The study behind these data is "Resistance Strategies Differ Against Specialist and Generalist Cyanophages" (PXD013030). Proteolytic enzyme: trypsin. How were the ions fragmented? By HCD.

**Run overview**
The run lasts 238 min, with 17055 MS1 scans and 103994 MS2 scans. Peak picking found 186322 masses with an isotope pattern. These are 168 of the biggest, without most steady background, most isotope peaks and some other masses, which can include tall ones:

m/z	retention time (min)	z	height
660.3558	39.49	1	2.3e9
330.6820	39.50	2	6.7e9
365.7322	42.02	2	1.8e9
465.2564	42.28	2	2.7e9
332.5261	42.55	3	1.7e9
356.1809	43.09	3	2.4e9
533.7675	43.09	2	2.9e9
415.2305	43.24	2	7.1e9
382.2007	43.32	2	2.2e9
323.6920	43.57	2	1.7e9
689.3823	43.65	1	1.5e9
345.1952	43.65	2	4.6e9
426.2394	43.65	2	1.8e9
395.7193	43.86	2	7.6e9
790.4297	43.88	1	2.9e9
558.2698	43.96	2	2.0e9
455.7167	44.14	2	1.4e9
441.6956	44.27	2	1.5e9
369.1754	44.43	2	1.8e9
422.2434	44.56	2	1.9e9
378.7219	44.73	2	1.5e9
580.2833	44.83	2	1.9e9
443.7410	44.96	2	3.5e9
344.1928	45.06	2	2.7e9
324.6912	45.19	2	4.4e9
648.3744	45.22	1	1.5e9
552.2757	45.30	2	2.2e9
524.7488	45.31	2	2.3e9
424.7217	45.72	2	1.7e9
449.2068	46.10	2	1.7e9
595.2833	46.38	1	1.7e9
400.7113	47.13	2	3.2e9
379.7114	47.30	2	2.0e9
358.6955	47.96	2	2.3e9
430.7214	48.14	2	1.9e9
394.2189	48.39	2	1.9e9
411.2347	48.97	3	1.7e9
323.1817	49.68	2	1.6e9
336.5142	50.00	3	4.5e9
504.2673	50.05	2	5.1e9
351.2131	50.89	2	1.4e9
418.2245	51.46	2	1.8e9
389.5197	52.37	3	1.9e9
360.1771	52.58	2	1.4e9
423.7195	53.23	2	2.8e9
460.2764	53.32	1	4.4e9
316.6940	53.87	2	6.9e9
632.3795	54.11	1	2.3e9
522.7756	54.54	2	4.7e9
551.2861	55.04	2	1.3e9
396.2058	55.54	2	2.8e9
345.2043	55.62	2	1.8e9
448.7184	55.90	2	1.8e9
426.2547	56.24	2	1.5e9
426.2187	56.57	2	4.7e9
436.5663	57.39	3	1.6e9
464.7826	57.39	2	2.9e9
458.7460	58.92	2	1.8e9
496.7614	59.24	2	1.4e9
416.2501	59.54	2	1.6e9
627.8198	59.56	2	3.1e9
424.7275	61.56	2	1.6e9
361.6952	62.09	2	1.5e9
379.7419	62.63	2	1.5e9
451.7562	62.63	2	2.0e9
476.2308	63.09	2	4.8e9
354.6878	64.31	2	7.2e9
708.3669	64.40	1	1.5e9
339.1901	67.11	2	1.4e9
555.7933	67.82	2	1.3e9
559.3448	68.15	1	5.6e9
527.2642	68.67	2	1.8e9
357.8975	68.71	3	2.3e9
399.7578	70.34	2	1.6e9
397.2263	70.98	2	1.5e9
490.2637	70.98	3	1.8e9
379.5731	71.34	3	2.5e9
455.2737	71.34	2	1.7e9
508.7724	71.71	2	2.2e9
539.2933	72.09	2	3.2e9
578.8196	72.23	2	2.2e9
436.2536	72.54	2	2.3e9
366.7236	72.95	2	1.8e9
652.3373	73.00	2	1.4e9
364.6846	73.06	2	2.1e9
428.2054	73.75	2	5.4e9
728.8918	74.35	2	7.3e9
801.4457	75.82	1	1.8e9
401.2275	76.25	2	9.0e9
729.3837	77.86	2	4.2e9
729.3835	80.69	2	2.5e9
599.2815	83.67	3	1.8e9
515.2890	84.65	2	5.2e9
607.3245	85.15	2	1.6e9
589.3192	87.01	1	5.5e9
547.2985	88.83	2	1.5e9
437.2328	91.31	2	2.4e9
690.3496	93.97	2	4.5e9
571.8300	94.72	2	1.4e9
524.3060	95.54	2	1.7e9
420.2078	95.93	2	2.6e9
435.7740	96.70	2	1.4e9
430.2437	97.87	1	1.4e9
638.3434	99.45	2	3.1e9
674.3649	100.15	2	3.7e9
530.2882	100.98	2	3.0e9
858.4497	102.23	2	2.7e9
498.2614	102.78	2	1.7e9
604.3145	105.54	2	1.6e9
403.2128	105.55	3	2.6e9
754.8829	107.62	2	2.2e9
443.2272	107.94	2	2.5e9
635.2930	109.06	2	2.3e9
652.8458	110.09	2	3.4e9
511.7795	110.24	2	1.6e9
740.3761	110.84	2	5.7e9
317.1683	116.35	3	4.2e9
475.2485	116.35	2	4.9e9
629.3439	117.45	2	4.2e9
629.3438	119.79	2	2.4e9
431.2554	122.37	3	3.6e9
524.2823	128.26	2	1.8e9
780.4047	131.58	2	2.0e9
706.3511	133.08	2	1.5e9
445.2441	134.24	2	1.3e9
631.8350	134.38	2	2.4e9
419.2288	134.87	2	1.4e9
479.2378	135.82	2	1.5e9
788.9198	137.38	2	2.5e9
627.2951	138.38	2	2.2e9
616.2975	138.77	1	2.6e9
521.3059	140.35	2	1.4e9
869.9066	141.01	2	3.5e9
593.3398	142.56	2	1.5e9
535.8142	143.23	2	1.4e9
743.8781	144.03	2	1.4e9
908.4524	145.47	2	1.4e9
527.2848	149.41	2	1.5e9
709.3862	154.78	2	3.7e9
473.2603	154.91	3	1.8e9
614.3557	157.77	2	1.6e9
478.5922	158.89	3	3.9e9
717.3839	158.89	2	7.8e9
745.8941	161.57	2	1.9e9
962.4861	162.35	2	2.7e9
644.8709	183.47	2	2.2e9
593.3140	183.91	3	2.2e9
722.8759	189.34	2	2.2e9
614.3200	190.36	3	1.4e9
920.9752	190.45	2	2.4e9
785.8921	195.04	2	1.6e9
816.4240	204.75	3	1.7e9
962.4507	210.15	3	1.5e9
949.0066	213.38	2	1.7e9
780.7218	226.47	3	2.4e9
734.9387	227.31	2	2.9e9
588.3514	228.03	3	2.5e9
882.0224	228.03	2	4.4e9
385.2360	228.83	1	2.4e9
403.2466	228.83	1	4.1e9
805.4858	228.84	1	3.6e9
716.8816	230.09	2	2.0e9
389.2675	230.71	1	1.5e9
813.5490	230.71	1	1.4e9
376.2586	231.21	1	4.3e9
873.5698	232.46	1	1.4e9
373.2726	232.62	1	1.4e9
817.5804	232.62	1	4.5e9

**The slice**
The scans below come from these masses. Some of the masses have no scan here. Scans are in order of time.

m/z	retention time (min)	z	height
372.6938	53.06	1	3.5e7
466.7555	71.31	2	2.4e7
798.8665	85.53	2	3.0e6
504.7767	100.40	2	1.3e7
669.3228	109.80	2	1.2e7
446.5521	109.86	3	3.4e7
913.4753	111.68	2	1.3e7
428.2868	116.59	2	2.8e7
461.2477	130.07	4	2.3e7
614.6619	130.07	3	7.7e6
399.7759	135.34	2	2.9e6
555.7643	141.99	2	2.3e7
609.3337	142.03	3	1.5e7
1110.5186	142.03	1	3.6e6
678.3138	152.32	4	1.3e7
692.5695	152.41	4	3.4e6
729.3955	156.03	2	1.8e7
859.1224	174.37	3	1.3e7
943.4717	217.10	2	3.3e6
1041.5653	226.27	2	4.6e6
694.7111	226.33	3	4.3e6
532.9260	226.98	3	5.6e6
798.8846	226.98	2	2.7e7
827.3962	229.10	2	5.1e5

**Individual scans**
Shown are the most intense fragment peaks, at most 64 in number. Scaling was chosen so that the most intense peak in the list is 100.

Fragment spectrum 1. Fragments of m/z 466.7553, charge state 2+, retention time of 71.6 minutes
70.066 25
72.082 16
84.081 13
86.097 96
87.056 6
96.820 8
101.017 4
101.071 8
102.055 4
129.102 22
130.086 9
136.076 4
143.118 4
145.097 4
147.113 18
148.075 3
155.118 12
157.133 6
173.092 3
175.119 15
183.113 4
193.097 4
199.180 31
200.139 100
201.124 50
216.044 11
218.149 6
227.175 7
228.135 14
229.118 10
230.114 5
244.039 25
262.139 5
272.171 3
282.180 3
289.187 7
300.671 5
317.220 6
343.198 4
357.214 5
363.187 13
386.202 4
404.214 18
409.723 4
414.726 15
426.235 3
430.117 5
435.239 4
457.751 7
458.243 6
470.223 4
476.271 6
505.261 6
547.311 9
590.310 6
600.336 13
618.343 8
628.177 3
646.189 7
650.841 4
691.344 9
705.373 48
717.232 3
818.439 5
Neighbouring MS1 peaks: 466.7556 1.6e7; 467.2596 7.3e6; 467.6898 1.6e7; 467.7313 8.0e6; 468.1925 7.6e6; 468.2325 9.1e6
Possible identities: {"(cam)-GLSAAITDK": "70%", "none of these": "30%"}
Fragment annotation:
200.139,a2
86.097,L/I immonium
201.124,int. LS
705.373,y7
129.102,y1-H2O
147.113,y1
228.135,b2
84.081,K-NH3 immonium
600.336,y6-H2O
363.187,y3
130.086,y1-NH3
547.311,y5
618.343,y6
457.751,precursor-H2O++
87.056,a1
458.243,precursor-NH3++
476.271,y4
230.114,int. SAA
300.671,y6-H2O++
357.214,int. AAIT
262.139,y2
343.198,int. LSAA
183.113,int. LS-H2O
386.202,b4

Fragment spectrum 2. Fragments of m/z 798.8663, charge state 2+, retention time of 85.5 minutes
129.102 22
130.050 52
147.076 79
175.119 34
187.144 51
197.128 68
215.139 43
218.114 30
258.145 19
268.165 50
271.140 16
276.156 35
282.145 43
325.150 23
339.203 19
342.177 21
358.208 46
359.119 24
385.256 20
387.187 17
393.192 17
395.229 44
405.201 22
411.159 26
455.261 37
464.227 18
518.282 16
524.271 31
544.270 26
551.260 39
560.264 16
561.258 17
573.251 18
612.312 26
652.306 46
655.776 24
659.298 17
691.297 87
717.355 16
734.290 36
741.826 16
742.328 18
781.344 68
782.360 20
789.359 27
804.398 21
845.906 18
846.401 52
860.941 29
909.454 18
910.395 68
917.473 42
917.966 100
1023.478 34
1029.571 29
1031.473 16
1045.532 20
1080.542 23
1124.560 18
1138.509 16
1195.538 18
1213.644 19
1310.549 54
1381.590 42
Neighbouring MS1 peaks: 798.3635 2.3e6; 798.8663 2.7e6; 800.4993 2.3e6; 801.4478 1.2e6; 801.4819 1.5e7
Possible identities: {"ITAN(deam)GDLEETSAAM(ox)R selected as M+1": "90%"}
Fragment annotation:
691.297,y13++
910.395,y8
781.344,y7
197.128,b2-H2O
1310.549,y12
846.401,y8-CH4SO
187.144,a2
268.165,b3-H2O
652.306,y6
215.139,b2
1381.590,y13
551.260,y5
1023.478,y9
175.119,y1
789.359,precursor-H2O++
359.119,int. AN(deam)GD
655.776,y12++
573.251,b6
1195.538,y11
742.328,y14++ isotope
464.227,y4
393.192,y3
659.298,y13-CH4SO++
717.355,y7-CH4SO
741.826,y14++
1138.509,y10

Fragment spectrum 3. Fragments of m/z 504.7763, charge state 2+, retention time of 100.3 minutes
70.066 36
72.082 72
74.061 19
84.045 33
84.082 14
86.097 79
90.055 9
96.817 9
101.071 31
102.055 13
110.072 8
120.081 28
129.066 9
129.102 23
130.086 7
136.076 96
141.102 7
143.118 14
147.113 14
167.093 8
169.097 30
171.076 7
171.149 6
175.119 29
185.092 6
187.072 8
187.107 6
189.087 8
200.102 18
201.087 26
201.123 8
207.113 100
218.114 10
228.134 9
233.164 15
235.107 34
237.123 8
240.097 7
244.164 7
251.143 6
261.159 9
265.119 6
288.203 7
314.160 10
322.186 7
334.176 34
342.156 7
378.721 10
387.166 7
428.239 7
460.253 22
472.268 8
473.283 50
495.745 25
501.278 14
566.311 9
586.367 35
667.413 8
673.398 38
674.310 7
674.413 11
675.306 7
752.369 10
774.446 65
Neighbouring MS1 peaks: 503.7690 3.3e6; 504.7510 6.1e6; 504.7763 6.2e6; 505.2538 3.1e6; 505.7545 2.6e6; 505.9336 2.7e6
Possible identities: {"AYTSLGQLR": "99%"}
Fragment annotation:
207.113,a2
136.076,Y immonium
86.097,L/I immonium
774.446,y7
473.283,y4
673.398,y6
586.367,y5
235.107,b2
84.045,Q-NH3 immonium
101.071,Q immonium
175.119,y1
460.253,y8-H2O++
74.061,T immonium
378.721,y7-H2O++
201.123,int. SL
189.087,int. TS
237.123,int. YT-CO
171.076,int. TS-H2O
288.203,y2
265.119,int. YT

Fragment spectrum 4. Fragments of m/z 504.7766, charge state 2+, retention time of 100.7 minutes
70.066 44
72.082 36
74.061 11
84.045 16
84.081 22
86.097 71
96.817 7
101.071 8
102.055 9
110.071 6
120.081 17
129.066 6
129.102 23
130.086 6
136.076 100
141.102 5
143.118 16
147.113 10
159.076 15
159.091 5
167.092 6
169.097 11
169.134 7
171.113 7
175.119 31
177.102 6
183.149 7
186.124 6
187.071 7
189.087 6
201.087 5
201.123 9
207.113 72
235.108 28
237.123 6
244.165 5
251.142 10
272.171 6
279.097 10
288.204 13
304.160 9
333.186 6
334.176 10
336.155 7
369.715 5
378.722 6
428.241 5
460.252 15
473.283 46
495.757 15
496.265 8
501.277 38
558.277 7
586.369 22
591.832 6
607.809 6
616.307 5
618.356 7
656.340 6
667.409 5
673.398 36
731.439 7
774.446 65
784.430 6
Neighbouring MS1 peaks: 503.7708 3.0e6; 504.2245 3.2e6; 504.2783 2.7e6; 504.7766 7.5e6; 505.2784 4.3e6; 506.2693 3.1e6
The same precursor as scan 3 and at about the same time. Shared peaks include scan 3's b2, y1, y2, y4, y5, y6 and y7.
Possible identities: {"AYTSLGQLR": "99%"}
Fragment annotation:
136.076,Y immonium
207.113,a2
86.097,L/I immonium
774.446,y7
473.283,y4
673.398,y6
175.119,y1
235.108,b2
586.369,y5
143.118,int. LG-CO
84.045,Q-NH3 immonium
460.252,y8-H2O++
288.204,y2
74.061,T immonium
201.123,int. SL
101.071,Q immonium
496.265,precursor-NH3++
171.113,int. LG
336.155,b3
189.087,int. TS
378.722,y7-H2O++

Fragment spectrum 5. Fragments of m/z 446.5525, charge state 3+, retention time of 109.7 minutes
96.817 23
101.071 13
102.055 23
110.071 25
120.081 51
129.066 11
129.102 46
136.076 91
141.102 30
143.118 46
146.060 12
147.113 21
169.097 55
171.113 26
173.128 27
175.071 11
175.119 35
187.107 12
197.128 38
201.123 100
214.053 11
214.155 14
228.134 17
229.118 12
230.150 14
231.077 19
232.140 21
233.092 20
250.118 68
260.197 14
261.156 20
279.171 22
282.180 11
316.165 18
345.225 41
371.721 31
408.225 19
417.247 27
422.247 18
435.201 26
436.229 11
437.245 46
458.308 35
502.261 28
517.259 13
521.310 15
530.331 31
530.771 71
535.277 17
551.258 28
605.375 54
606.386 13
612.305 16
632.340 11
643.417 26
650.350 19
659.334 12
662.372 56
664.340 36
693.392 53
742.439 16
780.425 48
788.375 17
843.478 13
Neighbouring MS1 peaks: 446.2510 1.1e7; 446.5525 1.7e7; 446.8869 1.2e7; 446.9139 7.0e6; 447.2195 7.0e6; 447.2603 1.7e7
Possible identities: {"NYGC(cam)THFIIGR": "99%"}
Fragment annotation:
136.076,Y immonium
530.771,y9++
250.118,a2
605.375,y5
120.081,F immonium
345.225,y3
175.119,y1
458.308,y4
371.721,y6++
502.261,y8++
110.071,H immonium
232.140,y2
422.247,y7++
742.439,y6
612.305,y10++
843.478,y7

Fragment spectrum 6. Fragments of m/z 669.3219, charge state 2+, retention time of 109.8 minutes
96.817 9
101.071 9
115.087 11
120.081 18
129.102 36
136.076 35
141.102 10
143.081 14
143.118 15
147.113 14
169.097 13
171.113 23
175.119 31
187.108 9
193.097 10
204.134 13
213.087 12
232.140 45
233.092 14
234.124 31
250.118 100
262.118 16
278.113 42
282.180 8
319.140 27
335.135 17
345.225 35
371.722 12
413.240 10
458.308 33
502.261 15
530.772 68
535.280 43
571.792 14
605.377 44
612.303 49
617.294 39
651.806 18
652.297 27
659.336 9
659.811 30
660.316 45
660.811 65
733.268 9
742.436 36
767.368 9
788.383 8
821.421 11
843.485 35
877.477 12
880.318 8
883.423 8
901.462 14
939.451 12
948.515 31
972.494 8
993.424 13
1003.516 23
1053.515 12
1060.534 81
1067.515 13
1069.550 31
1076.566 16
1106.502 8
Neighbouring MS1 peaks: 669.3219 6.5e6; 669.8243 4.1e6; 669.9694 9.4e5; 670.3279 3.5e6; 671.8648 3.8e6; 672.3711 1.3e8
Same neutral mass as scan 5, in a different charge state and at about the same time. The peaks in common include that scan's y4, y5, y6, y6++, y7, y8++, y9++ and y10++.
Possible identities: {"NYGC(cam)THFIIGR": "99%"}
Fragment annotation:
250.118,a2
1060.534,y9
530.772,y9++
660.811,precursor-NH3++
612.303,y10++
232.140,y2
660.316,precursor-H2O++
605.377,y5
278.113,b2
742.436,y6
843.485,y7
136.076,Y immonium
345.225,y3
458.308,y4
175.119,y1
1003.516,y8
171.113,int. IG
120.081,F immonium
335.135,b3
143.118,int. IG-CO
502.261,y8++
993.424,b8
371.722,y6++
413.240,y7-H2O++
733.268,b6
1106.502,b9

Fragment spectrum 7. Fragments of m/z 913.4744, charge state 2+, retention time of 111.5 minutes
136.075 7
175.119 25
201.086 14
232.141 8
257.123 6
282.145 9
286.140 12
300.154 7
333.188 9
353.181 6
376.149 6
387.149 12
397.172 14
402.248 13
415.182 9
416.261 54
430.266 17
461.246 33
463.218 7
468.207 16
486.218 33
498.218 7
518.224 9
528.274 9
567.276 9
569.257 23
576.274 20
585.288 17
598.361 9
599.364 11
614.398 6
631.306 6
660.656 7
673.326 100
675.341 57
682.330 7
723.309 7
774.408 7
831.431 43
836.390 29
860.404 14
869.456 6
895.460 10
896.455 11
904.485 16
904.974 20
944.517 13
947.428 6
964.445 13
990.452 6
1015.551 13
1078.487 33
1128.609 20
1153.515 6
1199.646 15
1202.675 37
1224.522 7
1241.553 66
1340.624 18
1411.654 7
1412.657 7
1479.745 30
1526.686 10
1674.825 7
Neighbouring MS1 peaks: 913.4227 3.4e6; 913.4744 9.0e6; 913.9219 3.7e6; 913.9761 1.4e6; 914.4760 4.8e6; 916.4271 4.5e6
Possible identities: {"QQLEQAGNNSAALVQVR": "90%"}
Fragment annotation:
175.119,y1
904.974,precursor-NH3++
1128.609,y11
1199.646,y12
402.248,y3
257.123,b2
353.181,b3-NH3
614.398,y5

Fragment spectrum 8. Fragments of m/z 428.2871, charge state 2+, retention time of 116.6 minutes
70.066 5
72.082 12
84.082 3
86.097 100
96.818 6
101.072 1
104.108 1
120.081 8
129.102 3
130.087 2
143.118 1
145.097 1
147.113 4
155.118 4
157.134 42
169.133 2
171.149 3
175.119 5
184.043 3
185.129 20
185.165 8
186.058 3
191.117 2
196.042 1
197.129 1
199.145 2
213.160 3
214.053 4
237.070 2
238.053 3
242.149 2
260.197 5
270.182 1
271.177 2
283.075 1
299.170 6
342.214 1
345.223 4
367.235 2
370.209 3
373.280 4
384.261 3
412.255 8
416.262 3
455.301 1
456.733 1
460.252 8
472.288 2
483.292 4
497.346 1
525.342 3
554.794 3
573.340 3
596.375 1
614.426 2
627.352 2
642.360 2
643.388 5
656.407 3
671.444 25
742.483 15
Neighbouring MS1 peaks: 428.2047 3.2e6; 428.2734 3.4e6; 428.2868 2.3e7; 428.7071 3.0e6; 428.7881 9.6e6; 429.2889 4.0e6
Possible identities: unassigned

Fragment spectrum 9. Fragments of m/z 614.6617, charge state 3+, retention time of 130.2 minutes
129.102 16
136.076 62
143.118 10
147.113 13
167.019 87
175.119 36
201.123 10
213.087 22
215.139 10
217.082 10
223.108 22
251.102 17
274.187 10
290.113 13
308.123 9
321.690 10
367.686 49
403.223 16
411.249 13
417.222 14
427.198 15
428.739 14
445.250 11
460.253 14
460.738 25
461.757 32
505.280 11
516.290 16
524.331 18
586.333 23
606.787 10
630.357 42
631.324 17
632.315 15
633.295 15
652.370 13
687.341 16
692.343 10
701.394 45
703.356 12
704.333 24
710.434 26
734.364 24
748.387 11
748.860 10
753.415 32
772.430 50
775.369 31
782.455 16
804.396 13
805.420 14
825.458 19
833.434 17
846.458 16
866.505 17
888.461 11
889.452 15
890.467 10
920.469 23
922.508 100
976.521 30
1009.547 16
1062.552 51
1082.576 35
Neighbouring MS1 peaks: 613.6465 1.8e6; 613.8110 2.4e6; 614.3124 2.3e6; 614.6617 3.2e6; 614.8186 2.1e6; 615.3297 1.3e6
Possible identities: {"LGRPYM(ox)VSPDSVLHVR": "99%"}
Fragment annotation:
922.508,y8
136.076,Y immonium
367.686,b6++
175.119,y1
461.757,y8++
710.434,y6
460.738,b8++
734.364,b6
920.469,b8
825.458,y7
524.331,y4
833.434,b7
1009.547,y9
417.222,b7++
411.249,y3
505.280,y9++
143.118,a2
274.187,y2
Another precursor seems to contribute: YSGFAAGLGVER, charge 2, m/z 613.81; its peaks: b2 251.102, b3 308.123, y4 460.253, y6 630.357, y7 701.394, y8 772.430, y10 976.521

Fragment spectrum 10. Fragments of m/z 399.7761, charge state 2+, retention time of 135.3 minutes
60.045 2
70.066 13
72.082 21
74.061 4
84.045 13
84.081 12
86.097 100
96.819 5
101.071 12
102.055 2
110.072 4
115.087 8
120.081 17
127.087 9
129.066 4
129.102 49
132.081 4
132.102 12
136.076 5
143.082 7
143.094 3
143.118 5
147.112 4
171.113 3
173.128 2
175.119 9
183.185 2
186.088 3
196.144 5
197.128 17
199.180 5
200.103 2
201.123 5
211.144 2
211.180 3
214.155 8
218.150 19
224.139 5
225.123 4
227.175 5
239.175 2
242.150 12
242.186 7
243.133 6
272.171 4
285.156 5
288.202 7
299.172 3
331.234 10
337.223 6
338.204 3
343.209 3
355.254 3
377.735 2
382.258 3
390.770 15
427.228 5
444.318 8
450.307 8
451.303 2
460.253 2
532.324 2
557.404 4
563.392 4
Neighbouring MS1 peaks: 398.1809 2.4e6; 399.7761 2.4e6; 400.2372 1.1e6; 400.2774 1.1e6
Possible identities: {"QLLLLKA": "99%"}
Fragment annotation:
86.097,L/I immonium
218.150,y2
390.770,precursor-H2O++
84.045,Q-NH3 immonium
242.150,b2
84.081,K-NH3 immonium
101.071,a1
331.234,y3
214.155,a2
450.307,b4-H2O
444.318,y4
242.186,int. LK
337.223,b3-H2O
199.180,int. LL-CO
227.175,int. LL
201.123,y2-NH3
224.139,b2-H2O
557.404,y5
225.123,b2-NH3
563.392,b5-H2O
338.204,b3-NH3
355.254,b6++

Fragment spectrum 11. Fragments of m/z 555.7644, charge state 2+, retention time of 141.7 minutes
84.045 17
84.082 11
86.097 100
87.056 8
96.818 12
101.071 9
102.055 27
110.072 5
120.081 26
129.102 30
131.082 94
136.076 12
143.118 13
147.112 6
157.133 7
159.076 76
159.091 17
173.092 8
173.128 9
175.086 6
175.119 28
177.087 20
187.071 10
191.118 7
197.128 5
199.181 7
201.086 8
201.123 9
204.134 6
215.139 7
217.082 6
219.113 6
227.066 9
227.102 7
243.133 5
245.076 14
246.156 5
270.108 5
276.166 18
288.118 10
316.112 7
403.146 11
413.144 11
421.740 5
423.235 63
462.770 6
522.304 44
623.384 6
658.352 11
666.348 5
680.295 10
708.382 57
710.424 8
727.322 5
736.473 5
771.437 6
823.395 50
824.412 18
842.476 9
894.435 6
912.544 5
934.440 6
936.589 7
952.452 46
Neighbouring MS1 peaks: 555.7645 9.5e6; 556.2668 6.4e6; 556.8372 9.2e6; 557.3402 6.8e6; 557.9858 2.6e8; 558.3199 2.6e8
Possible identities: {"SAEDWVFTR": "99%"}
Fragment annotation:
131.082,a2
159.076,b2
423.235,y3
708.382,y5
952.452,y7
522.304,y4
175.119,y1
102.055,E immonium
120.081,F immonium
276.166,y2
159.091,W immonium
84.045,E-H2O immonium
245.076,int. ED
403.146,b4
288.118,b3
227.066,int. ED-H2O
201.086,int. AE
173.092,int. AE-CO
316.112,int. AED
217.082,int. ED-CO
934.440,y7-H2O
270.108,b3-H2O

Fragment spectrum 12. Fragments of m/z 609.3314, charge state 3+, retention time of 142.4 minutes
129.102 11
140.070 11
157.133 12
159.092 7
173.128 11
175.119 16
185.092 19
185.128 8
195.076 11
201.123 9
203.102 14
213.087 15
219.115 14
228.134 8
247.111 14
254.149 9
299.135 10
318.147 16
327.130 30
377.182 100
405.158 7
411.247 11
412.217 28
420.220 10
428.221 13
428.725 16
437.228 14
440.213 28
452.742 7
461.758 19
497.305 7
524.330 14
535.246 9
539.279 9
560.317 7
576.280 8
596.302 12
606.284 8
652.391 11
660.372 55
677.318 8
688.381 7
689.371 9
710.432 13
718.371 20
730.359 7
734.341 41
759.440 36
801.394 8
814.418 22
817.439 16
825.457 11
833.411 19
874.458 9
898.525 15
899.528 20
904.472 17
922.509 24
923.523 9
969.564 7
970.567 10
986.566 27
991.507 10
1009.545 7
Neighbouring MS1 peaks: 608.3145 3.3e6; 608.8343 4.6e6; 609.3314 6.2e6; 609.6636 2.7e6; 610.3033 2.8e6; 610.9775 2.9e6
Compared with scan 9, this peptide measures about 15.99 Da lighter. The peaks in common include that scan's y1, y3, y4, y6, y7, y8, y8++ and y9. Shifted by that mass, divided by the ion's charge: that scan's b6 to 718.371, b7 to 817.439, b8 to 904.472, b8++ to 452.742.
Possible identities: {"LGRPYMVSPDSVLHVR": "99%"}
Fragment annotation:
922.509,y8
718.371,b6
461.758,y8++
904.472,b8
175.119,y1
817.439,b7
524.330,y4
710.432,y6
825.457,y7
411.247,y3
452.742,b8++
1009.545,y9

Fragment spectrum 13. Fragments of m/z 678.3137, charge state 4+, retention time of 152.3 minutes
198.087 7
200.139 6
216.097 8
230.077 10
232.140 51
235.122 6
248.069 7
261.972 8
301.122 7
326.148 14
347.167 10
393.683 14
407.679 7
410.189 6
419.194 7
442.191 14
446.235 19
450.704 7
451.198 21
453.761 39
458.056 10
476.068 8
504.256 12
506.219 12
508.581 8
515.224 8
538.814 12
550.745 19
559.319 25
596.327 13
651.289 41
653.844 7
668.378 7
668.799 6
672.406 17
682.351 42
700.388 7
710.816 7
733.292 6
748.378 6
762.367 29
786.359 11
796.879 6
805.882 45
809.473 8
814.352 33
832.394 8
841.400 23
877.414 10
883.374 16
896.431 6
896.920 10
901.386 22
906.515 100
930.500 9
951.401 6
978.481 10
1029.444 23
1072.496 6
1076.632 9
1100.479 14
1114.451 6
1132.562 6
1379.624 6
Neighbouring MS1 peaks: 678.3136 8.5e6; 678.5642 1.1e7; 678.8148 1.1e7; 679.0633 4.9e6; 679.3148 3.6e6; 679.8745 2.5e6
Possible identities: {"ARFEM(ox)YSQASC(cam)GDDGLPHLIVDGR": "99%"}
Fragment annotation:
906.515,y8
232.140,y2
805.882,y15++
682.351,y13++
651.289,b5
453.761,y8++
814.352,b6
762.367,y14++
559.319,y5
1029.444,b8
841.400,y16++
901.386,b7
451.198,b7++
550.745,b9++
446.235,y4
672.406,y6
883.374,b7-H2O
1100.479,b9
442.191,b7-H2O++
326.148,b5++
596.327,y11++
504.256,b4
506.219,b8-H2O++
538.814,y10++
786.359,a6
347.167,y3
896.920,y17-NH3++
216.097,int. SQ
515.224,b8++
508.581,y14+++
832.394,y16-H2O++
407.679,b6++
198.087,int. SQ-H2O
248.069,int. SC(cam)
653.844,y12++
951.401,b17++
796.879,y15-H2O++
896.431,y17-H2O++

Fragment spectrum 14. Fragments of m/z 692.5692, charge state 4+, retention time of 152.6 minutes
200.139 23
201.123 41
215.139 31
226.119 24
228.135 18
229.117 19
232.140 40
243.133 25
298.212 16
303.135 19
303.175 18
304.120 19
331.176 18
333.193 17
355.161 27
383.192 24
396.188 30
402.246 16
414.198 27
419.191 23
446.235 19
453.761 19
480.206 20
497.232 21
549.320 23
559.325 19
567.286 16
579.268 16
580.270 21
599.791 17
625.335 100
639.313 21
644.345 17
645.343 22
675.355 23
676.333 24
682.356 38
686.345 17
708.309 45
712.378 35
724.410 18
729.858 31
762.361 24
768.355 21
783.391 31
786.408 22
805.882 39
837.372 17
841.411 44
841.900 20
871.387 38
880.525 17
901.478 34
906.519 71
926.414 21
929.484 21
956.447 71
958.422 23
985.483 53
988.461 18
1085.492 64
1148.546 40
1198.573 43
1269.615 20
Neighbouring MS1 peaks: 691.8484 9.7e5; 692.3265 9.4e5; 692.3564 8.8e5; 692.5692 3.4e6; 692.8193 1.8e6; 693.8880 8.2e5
Possible identities: {"(cam)-ARFEM(ox)YSQASC(cam)GDDGLPHLIVDGR": "20%", "ARFE(cam)M(ox)YSQASC(cam)GDDGLPHLIVDGR": "10%", "none of these": "70%"}
Positional isomers that this scan does not fully resolve.
Fragment annotation, taking the likeliest candidate:
906.519,y8
708.309,b5
841.411,y16++
232.140,y2
805.882,y15++
682.356,y13++
871.387,b6
762.361,y14++
383.192,int. DGLP
958.422,b7
453.761,y8++
446.235,y4
559.325,y5

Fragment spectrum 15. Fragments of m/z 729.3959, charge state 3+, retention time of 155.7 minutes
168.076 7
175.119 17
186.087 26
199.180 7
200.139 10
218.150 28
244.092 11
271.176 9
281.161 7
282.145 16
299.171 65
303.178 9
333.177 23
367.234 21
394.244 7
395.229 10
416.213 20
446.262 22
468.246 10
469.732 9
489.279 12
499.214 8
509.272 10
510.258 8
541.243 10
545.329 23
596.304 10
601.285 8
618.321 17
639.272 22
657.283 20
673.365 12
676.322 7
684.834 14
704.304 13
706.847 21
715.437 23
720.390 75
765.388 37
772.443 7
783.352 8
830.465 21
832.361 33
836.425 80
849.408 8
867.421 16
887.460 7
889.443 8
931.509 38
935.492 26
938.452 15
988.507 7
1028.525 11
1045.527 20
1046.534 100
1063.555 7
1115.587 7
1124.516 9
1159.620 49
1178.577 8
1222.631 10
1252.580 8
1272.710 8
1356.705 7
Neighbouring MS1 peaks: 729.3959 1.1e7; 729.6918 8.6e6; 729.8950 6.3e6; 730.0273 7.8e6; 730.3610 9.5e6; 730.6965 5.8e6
Possible identities: unidentified
A peptide near this m/z would explain some peaks: QGLIDTDGIVIDAK, charge 2, m/z 729.39; its peaks: b2 186.087, y2 218.150, b3 299.171, y3 333.177, y4 446.262, y5 545.329, y7 715.437, y8 830.465, y9 931.509, y10 1046.534, y11 1159.620, y12 1272.710

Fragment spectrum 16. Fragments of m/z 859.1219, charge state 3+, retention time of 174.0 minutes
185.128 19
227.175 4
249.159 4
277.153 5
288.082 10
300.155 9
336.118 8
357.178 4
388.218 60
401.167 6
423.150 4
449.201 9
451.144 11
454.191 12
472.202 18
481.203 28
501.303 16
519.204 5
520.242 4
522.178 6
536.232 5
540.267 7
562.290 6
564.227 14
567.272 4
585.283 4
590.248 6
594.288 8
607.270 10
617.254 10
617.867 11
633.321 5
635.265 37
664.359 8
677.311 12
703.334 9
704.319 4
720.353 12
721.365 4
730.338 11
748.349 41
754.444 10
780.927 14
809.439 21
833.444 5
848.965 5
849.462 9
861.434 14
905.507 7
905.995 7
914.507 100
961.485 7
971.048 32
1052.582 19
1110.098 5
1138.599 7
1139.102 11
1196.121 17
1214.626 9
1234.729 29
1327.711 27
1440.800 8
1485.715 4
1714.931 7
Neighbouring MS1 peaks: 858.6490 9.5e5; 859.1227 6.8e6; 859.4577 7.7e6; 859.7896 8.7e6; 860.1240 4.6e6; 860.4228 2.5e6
Possible identities: {"ALDGDYILPGPGGDPIRNPGVLPSGK": "99%"}
Fragment annotation:
914.507,y19++
388.218,y4
748.349,b7
635.265,b6
971.048,y20++
1234.729,y12
481.203,int. PGPGGD
809.439,y17++
185.128,b2
1052.582,y21++
472.202,b5
1196.121,y24++
501.303,y5
780.927,y16++
861.434,b8
454.191,b5-H2O
720.353,a7
617.867,y12++
451.144,int. DGDY
1139.102,y23++ isotope
730.338,b7-H2O
617.254,b6-H2O
754.444,y8
607.270,a6
288.082,int. DGD
849.462,y18-H2O++ isotope
449.201,int. GDYI
300.155,b3
336.118,int. GDY
905.507,y19-H2O++
1138.599,y23++
1714.931,y18
905.995,y19-NH3++
401.167,int. LDGD
833.444,a8
1110.098,y22++
277.153,int. YI
848.965,y18-H2O++
249.159,int. YI-CO
357.178,b4
227.175,int. IL

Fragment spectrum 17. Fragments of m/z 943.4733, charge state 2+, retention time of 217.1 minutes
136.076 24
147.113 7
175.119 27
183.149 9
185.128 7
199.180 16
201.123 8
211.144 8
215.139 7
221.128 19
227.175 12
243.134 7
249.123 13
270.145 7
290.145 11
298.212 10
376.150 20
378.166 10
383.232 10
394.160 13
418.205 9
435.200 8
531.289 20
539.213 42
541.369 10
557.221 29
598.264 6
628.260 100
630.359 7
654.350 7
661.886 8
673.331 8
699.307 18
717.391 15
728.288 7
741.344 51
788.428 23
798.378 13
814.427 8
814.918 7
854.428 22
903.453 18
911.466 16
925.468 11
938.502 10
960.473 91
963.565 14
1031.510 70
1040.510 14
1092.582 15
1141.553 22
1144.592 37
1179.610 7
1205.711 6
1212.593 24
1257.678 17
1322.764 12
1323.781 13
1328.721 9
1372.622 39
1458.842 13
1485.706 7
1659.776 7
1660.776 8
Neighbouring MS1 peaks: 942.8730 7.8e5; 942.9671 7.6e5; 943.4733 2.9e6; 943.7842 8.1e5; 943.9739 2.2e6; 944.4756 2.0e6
Possible identities: {"LLSSLC(cam)ATELVTYMER": "99%"}
Fragment annotation:
1372.622,y11
175.119,y1
136.076,Y immonium
1212.593,y10
1141.553,y9
699.307,y5
911.466,y7
199.180,a2
1040.510,y8
798.378,y6
227.175,b2
383.232,b4-H2O
1660.776,y14 isotope
435.200,y3
1659.776,y14
1485.706,y12
598.264,y4

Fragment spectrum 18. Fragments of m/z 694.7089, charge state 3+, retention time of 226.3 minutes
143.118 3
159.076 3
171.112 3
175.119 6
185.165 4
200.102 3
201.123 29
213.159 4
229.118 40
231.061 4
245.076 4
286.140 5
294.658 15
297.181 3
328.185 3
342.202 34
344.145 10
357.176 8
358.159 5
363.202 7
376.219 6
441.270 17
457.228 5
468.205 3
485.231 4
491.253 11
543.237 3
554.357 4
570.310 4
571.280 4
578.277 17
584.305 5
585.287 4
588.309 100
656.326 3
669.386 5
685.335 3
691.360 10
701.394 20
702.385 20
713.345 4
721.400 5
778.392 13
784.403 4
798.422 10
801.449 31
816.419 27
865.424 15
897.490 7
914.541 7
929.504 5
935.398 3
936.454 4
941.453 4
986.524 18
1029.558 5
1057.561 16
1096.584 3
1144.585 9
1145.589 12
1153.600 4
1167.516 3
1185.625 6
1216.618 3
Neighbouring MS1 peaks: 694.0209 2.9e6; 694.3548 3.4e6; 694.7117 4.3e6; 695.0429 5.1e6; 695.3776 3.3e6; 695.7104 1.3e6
Possible identities: {"DLLVLDEVQAGLDIPSTQR": "99%"}
Fragment annotation:
588.309,y5
229.118,b2
342.202,b3
201.123,a2
816.419,y7
701.394,y6
986.524,y9
441.270,b4
1057.561,y10
294.658,y5++
491.253,y4
344.145,int. DEV
798.422,b7
357.176,int. EVQ
897.490,b8
1185.625,y11
175.119,y1
929.504,y8
457.228,int. VLDE
286.140,int. GLD
358.159,int. LDE
584.305,y11-H2O++
669.386,b6
213.159,int. LV
245.076,int. DE
1153.600,b11
554.357,b5
571.280,y5-NH3
185.165,int. LV-CO
1096.584,b10
328.185,int. VLD
143.118,int. GL-CO
200.102,int. QA
171.112,int. GL

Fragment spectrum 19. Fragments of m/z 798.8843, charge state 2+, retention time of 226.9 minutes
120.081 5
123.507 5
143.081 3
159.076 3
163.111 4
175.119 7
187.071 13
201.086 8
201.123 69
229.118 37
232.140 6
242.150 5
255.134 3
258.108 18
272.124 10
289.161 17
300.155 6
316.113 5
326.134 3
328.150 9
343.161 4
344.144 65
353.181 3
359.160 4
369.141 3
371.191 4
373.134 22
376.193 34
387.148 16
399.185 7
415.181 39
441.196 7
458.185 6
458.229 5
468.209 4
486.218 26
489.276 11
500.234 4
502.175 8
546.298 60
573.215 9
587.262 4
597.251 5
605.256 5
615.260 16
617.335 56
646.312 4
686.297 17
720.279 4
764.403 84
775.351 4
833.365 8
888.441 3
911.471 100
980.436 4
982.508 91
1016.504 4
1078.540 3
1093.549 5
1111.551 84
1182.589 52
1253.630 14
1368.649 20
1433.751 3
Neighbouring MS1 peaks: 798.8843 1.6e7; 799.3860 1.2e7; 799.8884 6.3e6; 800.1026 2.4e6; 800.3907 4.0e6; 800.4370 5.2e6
Possible identities: {"DIDAAEAFFAGLSGGR": "99%"}
Fragment annotation:
911.471,y9
982.508,y10
764.403,y8
1111.551,y11
201.123,a2
344.144,b3
546.298,y6
617.335,y7
1182.589,y12
415.181,b4
229.118,b2
376.193,y4
486.218,b5
1368.649,y14
258.108,int. DAA
686.297,b7
289.161,y3
615.260,b6
387.148,int. DAAE
1253.630,y13
187.071,int. DA
489.276,y5
272.124,int. AAE
201.086,int. AE
833.365,b8
175.119,y1
300.155,int. IDA
232.140,y2
1093.549,y11-H2O
242.150,int. AGL
120.081,F immonium
597.251,b6-H2O
343.161,int. AAEA
980.436,b9
371.191,int. IDAA
587.262,a6
468.209,b5-H2O
159.076,int. DA-CO
143.081,int. AA
326.134,b3-H2O

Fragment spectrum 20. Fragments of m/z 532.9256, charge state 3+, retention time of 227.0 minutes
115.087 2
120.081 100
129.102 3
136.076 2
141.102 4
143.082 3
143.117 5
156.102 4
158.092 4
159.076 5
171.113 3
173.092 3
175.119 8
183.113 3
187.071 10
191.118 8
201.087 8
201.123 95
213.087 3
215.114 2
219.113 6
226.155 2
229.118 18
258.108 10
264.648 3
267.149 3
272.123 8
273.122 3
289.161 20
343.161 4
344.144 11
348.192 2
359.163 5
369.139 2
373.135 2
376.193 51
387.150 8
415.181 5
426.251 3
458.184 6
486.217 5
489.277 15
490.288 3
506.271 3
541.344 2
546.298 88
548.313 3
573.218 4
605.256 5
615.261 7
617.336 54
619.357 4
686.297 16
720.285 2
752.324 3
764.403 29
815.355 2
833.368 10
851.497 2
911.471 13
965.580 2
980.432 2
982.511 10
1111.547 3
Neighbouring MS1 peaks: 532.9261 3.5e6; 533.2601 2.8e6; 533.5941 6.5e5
The same neutral mass as scan 19, at another charge and at about the same time. The peaks in common include scan 19's y4, y5, y6, y7, y8, y9, y10 and y11.
Possible identities: {"DIDAAEAFFAGLSGGR": "99%"}
Fragment annotation:
120.081,F immonium
201.123,a2
546.298,y6
617.336,y7
376.193,y4
764.403,y8
289.161,y3
229.118,b2
686.297,b7
489.277,y5
911.471,y9
344.144,b3
833.368,b8
187.071,int. DA
982.511,y10
258.108,int. DAA
201.087,int. AE
272.123,int. AAE
191.118,int. AF-CO
387.150,int. DAAE
175.119,y1
615.261,b6
219.113,int. AF
143.117,int. GL-CO
415.181,b4
359.163,y4-NH3
486.217,b5
159.076,int. DA-CO
158.092,y1-NH3
343.161,int. AAEA
171.113,int. GL
173.092,int. AE-CO
143.082,int. AA
264.648,y6-H2O++
1111.547,y11
215.114,y2-NH3
815.355,b8-H2O
115.087,int. AA-CO
980.432,b9

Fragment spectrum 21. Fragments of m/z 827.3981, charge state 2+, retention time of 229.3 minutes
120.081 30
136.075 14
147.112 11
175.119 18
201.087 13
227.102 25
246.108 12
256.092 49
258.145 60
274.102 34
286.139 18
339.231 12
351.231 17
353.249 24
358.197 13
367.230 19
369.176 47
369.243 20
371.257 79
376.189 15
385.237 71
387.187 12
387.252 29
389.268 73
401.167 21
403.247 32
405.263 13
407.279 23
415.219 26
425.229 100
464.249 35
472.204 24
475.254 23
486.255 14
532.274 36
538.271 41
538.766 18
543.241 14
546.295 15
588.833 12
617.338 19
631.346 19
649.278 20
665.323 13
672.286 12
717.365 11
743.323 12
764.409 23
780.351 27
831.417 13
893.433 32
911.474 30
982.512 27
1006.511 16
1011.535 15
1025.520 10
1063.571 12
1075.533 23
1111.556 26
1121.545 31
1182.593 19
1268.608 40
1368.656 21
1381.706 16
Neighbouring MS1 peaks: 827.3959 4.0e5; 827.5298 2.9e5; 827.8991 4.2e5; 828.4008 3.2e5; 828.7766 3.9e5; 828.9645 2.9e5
Relative to scan 20, this peptide measures about 57.03 Da heavier. Recurring here: that scan's y1, y4, y6, y7, y8, y9, y10 and y11. Shifted by that mass: that scan's b2 to 286.139, b3 to 401.167, b4 to 472.204, b5 to 543.241, b6 to 672.286.
Possible identities: {"(cam)-DIDAAEAFFAGLSGGR": "65%", "D(cam)IDAAEAFFAGLSGGR": "5%", "none of these": "30%"}
Positional isomers that this scan does not fully resolve.
Fragment annotation, taking the likeliest candidate:
258.145,a2
120.081,F immonium
911.474,y9
982.512,y10
1111.556,y11
472.204,b4
764.409,y8
401.167,b3
1368.656,y14
617.338,y7
1182.593,y12
175.119,y1
286.139,b2
376.189,y4
546.295,y6
543.241,b5
672.286,b6
743.323,b7

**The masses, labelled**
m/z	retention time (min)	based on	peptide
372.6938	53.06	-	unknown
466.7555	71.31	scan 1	(cam)-GLSAAITDK (uncertain)
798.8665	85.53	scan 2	ITAN(deam)GDLEETSAAM(ox)R selected as M+1
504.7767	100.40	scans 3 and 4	AYTSLGQLR
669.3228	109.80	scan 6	NYGC(cam)THFIIGR
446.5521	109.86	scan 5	NYGC(cam)THFIIGR
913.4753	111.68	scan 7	QQLEQAGNNSAALVQVR
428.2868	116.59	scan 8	unknown
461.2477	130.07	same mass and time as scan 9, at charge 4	LGRPYM(ox)VSPDSVLHVR
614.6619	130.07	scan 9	LGRPYM(ox)VSPDSVLHVR
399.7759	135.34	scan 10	QLLLLKA
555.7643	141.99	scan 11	SAEDWVFTR
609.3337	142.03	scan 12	LGRPYMVSPDSVLHVR
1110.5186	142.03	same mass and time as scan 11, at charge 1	SAEDWVFTR
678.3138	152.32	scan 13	ARFEM(ox)YSQASC(cam)GDDGLPHLIVDGR
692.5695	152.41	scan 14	(cam)-ARFEM(ox)YSQASC(cam)GDDGLPHLIVDGR (only a guess)
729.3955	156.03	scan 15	unknown
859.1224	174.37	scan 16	ALDGDYILPGPGGDPIRNPGVLPSGK
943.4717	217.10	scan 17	LLSSLC(cam)ATELVTYMER
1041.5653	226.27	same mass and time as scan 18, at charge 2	DLLVLDEVQAGLDIPSTQR
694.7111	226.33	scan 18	DLLVLDEVQAGLDIPSTQR
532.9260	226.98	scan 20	DIDAAEAFFAGLSGGR
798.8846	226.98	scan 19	DIDAAEAFFAGLSGGR
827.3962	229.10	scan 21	(cam)-DIDAAEAFFAGLSGGR (uncertain)